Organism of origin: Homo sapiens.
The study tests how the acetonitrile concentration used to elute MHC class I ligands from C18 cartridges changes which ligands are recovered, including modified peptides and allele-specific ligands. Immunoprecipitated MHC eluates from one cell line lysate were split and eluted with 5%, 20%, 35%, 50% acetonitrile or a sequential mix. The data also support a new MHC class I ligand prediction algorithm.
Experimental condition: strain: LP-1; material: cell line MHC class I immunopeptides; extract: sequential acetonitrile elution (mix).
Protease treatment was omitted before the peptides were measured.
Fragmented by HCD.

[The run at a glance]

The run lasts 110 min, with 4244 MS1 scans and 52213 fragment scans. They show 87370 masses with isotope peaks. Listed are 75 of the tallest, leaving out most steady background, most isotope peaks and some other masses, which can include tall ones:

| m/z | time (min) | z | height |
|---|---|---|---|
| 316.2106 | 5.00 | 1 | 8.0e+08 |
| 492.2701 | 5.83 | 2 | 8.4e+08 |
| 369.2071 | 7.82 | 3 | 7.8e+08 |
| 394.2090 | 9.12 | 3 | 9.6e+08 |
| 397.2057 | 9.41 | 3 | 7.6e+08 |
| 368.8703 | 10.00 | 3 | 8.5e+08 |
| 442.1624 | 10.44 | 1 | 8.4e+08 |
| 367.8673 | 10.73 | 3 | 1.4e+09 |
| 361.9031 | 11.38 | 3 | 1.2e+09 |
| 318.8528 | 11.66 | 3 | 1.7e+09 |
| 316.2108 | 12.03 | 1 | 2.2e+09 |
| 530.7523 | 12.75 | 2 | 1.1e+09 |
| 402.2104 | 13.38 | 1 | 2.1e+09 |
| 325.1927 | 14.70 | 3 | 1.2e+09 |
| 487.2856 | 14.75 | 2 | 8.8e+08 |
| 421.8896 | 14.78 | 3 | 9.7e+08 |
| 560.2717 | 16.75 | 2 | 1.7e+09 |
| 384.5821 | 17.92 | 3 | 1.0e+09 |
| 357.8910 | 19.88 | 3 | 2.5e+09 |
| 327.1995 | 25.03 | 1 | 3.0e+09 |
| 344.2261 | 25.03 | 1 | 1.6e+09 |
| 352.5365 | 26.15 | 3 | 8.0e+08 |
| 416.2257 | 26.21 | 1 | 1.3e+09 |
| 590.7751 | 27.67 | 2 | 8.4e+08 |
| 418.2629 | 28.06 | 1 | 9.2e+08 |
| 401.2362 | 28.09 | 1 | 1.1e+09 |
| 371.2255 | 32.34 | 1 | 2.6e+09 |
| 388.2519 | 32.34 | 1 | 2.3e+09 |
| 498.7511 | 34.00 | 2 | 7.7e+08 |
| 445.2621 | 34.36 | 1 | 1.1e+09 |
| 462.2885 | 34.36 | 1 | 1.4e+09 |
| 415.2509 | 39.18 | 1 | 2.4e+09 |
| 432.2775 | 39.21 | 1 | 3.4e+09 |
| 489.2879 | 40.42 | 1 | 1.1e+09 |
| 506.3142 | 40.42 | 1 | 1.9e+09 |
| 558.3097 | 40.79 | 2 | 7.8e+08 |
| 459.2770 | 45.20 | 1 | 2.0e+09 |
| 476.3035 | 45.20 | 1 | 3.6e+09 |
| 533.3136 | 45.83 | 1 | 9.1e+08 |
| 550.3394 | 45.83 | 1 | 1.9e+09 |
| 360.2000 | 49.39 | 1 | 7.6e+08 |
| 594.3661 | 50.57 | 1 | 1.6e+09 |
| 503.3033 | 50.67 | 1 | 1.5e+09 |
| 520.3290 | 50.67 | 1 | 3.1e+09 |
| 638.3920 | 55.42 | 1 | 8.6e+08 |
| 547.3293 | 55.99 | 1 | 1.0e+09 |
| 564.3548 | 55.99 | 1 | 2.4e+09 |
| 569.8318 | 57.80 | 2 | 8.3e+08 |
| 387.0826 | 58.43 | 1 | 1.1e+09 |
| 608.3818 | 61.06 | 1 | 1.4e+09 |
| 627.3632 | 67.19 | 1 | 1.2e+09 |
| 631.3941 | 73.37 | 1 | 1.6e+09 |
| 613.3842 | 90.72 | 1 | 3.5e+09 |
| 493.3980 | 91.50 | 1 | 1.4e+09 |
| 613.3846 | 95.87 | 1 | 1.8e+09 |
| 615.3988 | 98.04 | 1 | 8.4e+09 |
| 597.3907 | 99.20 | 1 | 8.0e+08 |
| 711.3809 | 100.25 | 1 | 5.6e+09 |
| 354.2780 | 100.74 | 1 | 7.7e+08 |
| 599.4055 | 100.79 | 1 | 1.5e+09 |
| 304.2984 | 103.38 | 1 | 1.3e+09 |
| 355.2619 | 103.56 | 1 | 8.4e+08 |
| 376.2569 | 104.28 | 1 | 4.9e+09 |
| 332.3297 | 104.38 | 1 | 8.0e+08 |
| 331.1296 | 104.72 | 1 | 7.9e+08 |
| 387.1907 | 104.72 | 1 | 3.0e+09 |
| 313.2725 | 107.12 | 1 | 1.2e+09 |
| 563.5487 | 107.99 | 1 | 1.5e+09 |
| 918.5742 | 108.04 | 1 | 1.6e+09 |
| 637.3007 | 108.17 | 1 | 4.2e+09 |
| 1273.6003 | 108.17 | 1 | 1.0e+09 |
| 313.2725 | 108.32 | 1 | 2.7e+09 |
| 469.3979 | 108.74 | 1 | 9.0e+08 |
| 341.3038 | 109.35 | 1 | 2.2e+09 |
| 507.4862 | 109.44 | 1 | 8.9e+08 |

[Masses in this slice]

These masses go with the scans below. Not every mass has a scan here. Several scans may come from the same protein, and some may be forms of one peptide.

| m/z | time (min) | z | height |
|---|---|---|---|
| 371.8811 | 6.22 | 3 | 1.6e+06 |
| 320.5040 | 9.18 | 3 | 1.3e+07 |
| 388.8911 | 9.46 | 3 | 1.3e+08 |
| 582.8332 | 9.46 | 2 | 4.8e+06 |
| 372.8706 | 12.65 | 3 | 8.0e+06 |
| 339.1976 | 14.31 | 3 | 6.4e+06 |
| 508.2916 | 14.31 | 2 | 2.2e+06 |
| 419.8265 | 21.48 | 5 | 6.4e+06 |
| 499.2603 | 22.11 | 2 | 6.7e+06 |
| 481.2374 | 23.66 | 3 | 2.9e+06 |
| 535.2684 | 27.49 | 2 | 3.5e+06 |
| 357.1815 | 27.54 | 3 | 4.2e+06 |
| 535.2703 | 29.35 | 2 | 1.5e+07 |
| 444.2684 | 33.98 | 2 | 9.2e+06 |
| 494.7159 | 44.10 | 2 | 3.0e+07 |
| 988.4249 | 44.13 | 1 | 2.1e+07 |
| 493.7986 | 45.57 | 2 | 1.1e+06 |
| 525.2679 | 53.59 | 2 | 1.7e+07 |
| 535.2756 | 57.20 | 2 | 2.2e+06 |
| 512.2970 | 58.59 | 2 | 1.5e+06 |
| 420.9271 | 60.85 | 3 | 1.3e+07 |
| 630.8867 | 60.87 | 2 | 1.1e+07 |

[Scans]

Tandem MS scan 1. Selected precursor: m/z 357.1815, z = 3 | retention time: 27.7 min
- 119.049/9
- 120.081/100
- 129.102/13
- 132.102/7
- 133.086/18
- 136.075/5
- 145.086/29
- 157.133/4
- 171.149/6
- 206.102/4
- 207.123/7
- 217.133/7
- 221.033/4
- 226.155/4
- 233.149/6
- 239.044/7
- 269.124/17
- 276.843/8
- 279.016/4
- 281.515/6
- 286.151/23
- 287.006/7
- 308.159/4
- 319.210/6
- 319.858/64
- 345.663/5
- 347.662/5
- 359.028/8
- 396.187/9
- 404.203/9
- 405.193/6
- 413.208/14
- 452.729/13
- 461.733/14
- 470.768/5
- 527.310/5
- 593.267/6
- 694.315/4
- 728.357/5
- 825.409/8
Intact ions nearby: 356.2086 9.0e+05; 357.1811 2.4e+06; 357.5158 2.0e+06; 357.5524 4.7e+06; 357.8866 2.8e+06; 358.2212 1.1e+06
What each peak is:
132.102  y1+
233.149  y2+
728.357  y6+
825.409  y7+
413.208  y7++
461.733  y8++
308.159  y8+++
404.203  y7-H2O++
452.729  y8-H2O++
217.133  a2+
593.267  int PKDDH
694.315  int PKDDHT
120.081  immonium F
Sequence: FPPKDDHTL, 0.99

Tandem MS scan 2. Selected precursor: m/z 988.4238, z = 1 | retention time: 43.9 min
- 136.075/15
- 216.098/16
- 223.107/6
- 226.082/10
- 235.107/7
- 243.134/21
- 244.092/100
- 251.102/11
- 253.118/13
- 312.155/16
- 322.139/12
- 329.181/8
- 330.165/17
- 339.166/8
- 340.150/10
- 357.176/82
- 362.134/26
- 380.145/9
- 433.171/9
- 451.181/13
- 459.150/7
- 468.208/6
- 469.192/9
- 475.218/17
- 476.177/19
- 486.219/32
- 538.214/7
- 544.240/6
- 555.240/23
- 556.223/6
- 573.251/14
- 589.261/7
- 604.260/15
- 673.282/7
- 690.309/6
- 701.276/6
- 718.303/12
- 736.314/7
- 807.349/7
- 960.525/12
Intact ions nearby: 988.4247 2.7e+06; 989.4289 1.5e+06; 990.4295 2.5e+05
What each peak is:
253.118  y2+
244.092  b2+
357.176  b3+
486.219  b4+
573.251  b5+
736.314  b6+
807.349  b7+
235.107  y2-H2O+
468.208  b4-H2O+
469.192  b4-NH3+
555.240  b5-H2O+
556.223  b5-NH3+
718.303  b6-H2O+
216.098  a2+
329.181  a3+
223.107  int SY-CO
243.134  int EL
251.102  int SY
312.155  int LES-H2O
322.139  int SYA
330.165  int LES
362.134  int ESY-H2O
380.145  int ESY
451.181  int ESYA
136.075  immonium Y
Sequence: NELESYAY, 0.99

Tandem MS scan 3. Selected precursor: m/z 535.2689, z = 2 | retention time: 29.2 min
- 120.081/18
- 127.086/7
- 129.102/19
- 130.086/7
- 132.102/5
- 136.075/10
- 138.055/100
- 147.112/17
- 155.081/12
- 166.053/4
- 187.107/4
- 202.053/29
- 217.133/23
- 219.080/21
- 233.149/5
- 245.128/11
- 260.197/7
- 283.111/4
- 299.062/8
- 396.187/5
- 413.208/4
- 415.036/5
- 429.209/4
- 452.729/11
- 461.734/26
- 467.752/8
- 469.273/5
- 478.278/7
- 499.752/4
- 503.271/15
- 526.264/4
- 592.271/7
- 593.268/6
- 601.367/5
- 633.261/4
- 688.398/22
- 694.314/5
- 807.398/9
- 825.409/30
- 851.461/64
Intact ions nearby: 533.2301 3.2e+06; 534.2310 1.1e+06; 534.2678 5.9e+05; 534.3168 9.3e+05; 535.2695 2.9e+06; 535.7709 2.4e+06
The same neutral mass as scan 1, in a different charge state, but 2 min later. Shared peaks include that scan's y1+, y2+, y7+, y7++ and y8++.
What each peak is:
132.102  y1+
233.149  y2+
825.409  y7+
413.208  y7++
461.734  y8++
245.128  b2+
807.398  y7-H2O+
452.729  y8-H2O++
217.133  a2+
526.264  precursor-H2O++
593.268  int PKDDH
694.314  int PKDDHT
120.081  immonium F
Sequence: FPPKDDHTL, 0.99

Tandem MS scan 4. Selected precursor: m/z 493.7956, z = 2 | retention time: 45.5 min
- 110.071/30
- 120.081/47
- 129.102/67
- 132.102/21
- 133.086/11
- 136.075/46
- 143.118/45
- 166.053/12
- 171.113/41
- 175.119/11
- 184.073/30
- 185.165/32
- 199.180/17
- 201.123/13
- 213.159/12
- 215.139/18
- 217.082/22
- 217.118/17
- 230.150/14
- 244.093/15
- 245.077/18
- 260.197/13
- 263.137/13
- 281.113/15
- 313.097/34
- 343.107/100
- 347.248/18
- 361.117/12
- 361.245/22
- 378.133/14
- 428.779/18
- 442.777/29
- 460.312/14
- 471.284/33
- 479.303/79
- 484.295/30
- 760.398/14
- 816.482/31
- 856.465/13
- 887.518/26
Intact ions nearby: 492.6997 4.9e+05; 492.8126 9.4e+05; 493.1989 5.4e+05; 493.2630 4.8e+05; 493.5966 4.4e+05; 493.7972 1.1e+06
What each peak is:
132.102  y1+
260.197  y2+
361.245  y3+
460.312  y4+
816.482  y7+
887.518  y8+
171.113  b2+
143.118  a2+
Sequence: VADQIVTKL, 0.98

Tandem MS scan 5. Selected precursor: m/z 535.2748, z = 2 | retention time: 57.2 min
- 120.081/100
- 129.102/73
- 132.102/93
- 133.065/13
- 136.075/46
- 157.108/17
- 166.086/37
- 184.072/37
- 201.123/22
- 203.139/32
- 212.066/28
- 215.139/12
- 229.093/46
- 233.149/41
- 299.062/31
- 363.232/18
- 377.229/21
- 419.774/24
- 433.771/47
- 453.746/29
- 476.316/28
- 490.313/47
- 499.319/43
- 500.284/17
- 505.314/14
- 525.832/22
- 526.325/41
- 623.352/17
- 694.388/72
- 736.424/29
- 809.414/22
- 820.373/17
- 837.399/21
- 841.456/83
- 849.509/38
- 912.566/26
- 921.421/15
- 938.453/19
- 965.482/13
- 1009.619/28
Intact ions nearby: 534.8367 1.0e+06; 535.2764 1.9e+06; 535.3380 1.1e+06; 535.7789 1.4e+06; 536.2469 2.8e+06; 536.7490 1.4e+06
What each peak is:
132.102  y1+
233.149  y2+
623.352  y5+
694.388  y6+
841.456  y7+
229.093  b2+
837.399  b7+
938.453  b8+
215.139  y2-H2O+
212.066  b2-NH3+
820.373  b7-NH3+
921.421  b8-NH3+
120.081  immonium F
Sequence: NNFARSFTL, 0.99

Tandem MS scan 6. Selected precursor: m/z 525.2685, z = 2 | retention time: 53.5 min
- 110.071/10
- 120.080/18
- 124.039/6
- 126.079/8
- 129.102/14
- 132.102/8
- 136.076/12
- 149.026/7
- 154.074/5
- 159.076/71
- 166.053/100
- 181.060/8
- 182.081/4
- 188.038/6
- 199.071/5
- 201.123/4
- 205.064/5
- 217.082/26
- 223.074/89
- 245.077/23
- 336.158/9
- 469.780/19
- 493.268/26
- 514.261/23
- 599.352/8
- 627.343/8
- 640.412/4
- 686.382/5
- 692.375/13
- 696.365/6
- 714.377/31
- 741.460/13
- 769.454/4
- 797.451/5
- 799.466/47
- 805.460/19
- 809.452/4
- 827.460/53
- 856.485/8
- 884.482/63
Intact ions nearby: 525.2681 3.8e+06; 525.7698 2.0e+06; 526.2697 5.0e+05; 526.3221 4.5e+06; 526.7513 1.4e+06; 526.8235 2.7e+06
What each peak is:
166.053  y1+
223.074  y2+
336.158  y3+
692.375  y6+
805.460  y7+
245.077  b2+
514.261  b4+
627.343  b5+
714.377  b6+
827.460  b7+
884.482  b8+
159.076  y2-CH4SO+
205.064  y2-H2O+
741.460  y7-CH4SO+
696.365  b6-H2O+
809.452  b7-H2O+
217.082  a2+
599.352  a5+
686.382  a6+
799.466  a7+
856.485  a8+
493.268  precursor-CH4SO++
201.123  int IS
Sequence: DELRISLGM[Oxidation], 0.99

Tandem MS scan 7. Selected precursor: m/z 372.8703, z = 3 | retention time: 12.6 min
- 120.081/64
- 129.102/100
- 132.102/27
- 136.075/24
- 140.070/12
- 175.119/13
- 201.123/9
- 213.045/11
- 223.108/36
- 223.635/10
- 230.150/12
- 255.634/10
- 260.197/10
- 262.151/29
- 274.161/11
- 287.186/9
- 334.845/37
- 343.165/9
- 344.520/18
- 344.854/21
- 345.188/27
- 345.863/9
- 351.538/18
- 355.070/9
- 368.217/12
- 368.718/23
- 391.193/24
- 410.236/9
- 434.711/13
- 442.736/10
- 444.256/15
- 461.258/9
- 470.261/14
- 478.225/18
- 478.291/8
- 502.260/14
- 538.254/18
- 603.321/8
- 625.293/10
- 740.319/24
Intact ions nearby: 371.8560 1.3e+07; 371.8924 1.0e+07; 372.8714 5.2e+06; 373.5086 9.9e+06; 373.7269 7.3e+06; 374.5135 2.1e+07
What each peak is:
132.102  y1+
260.197  y2+
538.254  b4+
343.165  b5++
351.538  precursor-CH4SO+++
120.081  immonium F
Sequence: M[Oxidation]PRHFATKL, 0.99

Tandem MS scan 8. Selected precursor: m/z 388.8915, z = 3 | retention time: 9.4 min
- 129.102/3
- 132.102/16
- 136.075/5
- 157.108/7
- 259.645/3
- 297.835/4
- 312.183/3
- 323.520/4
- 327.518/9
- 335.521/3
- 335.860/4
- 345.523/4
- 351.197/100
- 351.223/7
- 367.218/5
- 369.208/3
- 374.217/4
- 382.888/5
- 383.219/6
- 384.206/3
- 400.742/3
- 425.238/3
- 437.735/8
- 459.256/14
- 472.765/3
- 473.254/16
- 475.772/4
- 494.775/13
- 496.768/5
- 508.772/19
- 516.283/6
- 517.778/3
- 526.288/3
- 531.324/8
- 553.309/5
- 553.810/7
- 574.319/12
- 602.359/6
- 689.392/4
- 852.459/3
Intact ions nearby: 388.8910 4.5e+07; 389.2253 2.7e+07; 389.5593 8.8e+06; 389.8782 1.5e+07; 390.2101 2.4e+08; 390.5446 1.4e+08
What each peak is:
132.102  y1+
531.324  y5+
602.359  y6+
689.392  y7+
852.459  y8+
157.108  b2++
437.735  b7-NH3++
472.765  b8-H2O++
473.254  b8-NH3++
508.772  b9-NH3++
382.888  precursor-H2O+++
383.219  precursor-NH3+++
136.075  immonium Y
Sequence: RRYSATRAAL, 0.99

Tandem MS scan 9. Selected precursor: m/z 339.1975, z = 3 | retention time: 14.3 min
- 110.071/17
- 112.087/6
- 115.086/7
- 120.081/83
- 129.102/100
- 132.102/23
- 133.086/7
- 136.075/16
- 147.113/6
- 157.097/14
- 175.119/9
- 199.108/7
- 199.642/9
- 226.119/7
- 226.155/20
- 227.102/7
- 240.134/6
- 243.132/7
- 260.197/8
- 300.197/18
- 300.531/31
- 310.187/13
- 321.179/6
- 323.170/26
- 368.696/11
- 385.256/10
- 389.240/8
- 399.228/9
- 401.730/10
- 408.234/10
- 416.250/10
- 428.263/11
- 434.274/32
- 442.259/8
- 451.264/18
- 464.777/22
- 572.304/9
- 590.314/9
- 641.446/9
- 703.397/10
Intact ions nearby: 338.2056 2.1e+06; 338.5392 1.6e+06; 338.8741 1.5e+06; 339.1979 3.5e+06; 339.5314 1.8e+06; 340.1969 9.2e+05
What each peak is:
132.102  y1+
389.240  y3+
590.314  y5+
703.397  y6+
416.250  y7++
464.777  y8++
310.187  y8+++
157.097  b3++
243.132  y2-H2O+
572.304  y5-H2O+
Sequence: SPKLSNKEL, 0.99

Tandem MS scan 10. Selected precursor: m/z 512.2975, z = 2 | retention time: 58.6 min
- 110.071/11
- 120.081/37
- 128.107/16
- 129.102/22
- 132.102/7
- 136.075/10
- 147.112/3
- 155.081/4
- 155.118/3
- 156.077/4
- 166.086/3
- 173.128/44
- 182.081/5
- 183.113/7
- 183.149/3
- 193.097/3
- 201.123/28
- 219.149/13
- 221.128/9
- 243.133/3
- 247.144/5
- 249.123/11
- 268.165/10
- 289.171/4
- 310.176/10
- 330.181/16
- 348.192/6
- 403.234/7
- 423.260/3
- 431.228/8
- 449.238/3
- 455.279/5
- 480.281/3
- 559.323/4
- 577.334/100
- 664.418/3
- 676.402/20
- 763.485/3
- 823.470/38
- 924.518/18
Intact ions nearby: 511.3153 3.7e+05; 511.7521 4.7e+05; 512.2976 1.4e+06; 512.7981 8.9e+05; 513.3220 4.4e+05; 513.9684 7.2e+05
What each peak is:
147.112  y1+
310.176  y2+
423.260  y3+
480.281  y4+
577.334  y5+
289.171  y5++
676.402  y6+
823.470  y7+
924.518  y8+
201.123  b2+
348.192  b3+
129.102  y1-H2O+
183.113  b2-H2O+
330.181  b3-H2O+
173.128  a2+
155.081  int PG
219.149  int FV-CO
221.128  int TF-CO
247.144  int FV
249.123  int TF
268.165  int PGL
431.228  int PGLY
120.081  immonium F
136.075  immonium Y
Sequence: VTFVPGLYK, 0.99

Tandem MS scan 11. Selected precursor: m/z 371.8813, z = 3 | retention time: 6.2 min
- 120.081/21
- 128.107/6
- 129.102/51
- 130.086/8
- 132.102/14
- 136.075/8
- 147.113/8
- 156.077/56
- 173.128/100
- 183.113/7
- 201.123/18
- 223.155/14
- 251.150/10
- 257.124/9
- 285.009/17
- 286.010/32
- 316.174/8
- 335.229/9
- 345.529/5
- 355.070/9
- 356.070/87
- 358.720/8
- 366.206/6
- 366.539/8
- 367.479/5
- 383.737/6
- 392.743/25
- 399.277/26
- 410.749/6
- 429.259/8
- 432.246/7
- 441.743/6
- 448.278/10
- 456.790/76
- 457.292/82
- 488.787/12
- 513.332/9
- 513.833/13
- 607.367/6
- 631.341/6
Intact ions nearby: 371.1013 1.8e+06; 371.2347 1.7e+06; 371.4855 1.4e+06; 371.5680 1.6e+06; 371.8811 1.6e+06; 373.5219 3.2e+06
What each peak is:
156.077  y1+
257.124  y2+
432.246  y7++
488.787  y8++
251.150  b2+
631.341  b5+
316.174  b5++
429.259  b7++
223.155  a2+
366.206  precursor-NH3+++
366.539  precursor-NH3+++ M+1
Sequence: HLSRHILTH, 0.99

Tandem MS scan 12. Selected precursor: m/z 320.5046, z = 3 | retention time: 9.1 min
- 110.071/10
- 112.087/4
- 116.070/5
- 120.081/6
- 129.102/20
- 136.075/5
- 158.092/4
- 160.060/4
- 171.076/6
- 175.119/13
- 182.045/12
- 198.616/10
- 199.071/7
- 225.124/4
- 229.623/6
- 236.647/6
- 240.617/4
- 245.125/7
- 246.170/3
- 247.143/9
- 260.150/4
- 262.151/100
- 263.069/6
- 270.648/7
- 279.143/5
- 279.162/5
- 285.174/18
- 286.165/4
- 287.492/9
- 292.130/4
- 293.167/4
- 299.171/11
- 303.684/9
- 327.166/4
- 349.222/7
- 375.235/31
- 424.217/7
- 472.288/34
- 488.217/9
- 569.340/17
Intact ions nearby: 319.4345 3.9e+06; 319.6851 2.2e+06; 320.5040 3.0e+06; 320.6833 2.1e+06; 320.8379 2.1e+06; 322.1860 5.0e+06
What each peak is:
175.119  y1+
262.151  y2+
375.235  y3+
472.288  y4+
236.647  y4++
569.340  y5+
285.174  y5++
349.222  y6++
263.069  b2+
488.217  b4+
158.092  y1-NH3+
245.125  y2-NH3+
199.071  b2-CH4SO+
327.166  b3-CH4SO+
424.217  b4-CH4SO+
299.171  precursor-CH4SO+++
112.087  immonium R-NH3
Sequence: DM[Oxidation]KPPISR, 0.95

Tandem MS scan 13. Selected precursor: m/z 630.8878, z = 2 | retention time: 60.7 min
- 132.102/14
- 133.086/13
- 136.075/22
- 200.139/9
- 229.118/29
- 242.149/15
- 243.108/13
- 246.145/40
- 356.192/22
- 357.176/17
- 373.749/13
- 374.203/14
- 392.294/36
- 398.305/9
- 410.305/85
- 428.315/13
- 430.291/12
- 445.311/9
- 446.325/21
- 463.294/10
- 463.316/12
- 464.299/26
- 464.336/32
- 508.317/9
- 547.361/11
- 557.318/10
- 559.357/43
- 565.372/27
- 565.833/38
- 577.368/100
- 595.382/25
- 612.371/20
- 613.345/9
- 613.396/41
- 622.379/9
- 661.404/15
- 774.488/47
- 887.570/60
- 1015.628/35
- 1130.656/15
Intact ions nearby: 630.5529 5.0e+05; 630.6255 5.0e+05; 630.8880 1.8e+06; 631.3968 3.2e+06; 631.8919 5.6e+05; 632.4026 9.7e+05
What each peak is:
132.102  y1+
246.145  y2+
374.203  y3+
661.404  b6+
774.488  b7+
887.570  b8+
1015.628  b9+
508.317  b9++
229.118  y2-NH3+
356.192  y3-H2O+
357.176  y3-NH3+
622.379  precursor-NH3++
Sequence: KVKSAFLLQNL, 0.99

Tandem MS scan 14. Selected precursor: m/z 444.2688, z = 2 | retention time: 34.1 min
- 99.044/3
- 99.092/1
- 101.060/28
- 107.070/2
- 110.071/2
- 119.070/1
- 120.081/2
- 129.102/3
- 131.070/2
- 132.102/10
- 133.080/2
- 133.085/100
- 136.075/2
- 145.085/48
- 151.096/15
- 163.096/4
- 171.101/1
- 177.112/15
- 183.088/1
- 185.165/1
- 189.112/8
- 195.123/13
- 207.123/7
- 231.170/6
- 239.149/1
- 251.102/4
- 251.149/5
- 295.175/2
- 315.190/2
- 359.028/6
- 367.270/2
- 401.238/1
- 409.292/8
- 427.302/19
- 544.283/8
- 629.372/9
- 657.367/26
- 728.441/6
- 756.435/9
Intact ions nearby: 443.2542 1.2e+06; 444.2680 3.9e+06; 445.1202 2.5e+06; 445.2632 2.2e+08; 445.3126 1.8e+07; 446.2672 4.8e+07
What each peak is:
132.102  y1+
231.170  y2+
544.283  b5+
657.367  b6+
756.435  b7+
629.372  a6+
728.441  a7+
Sequence: TRQTGIVL, 0.90

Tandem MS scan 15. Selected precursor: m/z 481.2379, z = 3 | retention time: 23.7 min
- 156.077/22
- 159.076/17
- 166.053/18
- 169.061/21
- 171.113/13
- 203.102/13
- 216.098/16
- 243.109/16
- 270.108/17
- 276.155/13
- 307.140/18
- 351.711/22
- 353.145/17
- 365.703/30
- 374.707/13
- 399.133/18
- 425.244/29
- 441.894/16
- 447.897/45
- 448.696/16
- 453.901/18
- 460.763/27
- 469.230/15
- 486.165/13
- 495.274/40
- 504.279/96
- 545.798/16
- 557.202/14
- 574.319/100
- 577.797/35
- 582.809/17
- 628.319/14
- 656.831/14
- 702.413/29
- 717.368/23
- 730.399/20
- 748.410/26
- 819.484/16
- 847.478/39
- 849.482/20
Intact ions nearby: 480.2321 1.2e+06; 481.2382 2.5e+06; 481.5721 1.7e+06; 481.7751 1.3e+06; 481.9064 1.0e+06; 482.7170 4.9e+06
What each peak is: no ion series assigned
Sequence: no reliable match

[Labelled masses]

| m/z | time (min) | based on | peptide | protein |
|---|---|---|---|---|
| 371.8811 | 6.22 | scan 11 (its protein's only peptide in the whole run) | HLSRHILTH | GTF3A (rests on one peptide) |
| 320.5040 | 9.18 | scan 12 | DM[Oxidation]KPPISR | SCAF4 |
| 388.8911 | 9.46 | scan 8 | RRYSATRAAL | SYNE3 |
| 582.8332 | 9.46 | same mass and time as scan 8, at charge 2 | RRYSATRAAL | SYNE3 |
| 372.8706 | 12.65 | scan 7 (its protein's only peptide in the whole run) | M[Oxidation]PRHFATKL | B4GALT5 (rests on one peptide) |
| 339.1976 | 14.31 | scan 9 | SPKLSNKEL | TOP2A |
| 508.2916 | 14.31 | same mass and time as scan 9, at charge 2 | SPKLSNKEL | TOP2A |
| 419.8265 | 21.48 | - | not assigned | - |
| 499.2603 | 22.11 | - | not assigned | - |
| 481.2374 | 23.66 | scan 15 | not assigned | - |
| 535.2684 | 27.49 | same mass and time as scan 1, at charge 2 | FPPKDDHTL | TOP2A |
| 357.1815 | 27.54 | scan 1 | FPPKDDHTL | TOP2A |
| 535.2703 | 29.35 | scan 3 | FPPKDDHTL | TOP2A |
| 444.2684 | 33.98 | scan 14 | TRQTGIVL | SF3B2 |
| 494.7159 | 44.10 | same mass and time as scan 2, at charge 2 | NELESYAY | HSPA5 |
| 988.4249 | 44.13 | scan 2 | NELESYAY | HSPA5 |
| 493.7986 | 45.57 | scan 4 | VADQIVTKL | TOP2A |
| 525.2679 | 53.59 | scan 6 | DELRISLGM[Oxidation] | SF3B2 |
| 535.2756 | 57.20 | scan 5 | NNFARSFTL | SYNE3 |
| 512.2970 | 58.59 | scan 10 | VTFVPGLYK | TOP2A (or a close relative) |
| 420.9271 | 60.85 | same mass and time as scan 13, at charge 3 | KVKSAFLLQNL | HSPBP1 |
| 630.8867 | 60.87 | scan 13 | KVKSAFLLQNL | HSPBP1 |

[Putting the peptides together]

- Scans 1, 3, 4, 9 and 10: 4 peptides of DNA topoisomerase 2-alpha (TOP2A, P11388). These scans cover residues 75-83, 329-337, 818-826 and 1361-1369 of its 1531 residues. 1 of the peptides could also come from a close relative.
- Scans 5 and 8: 2 peptides of Nesprin-3 (SYNE3, Q6ZMZ3). These scans cover residues 376-385 and 957-965 of its 975 residues.
- Scans 6 and 14: 2 peptides of Splicing factor 3B subunit 2 (SF3B2, Q13435). These scans cover residues 58-65 and 611-619 of its 895 residues.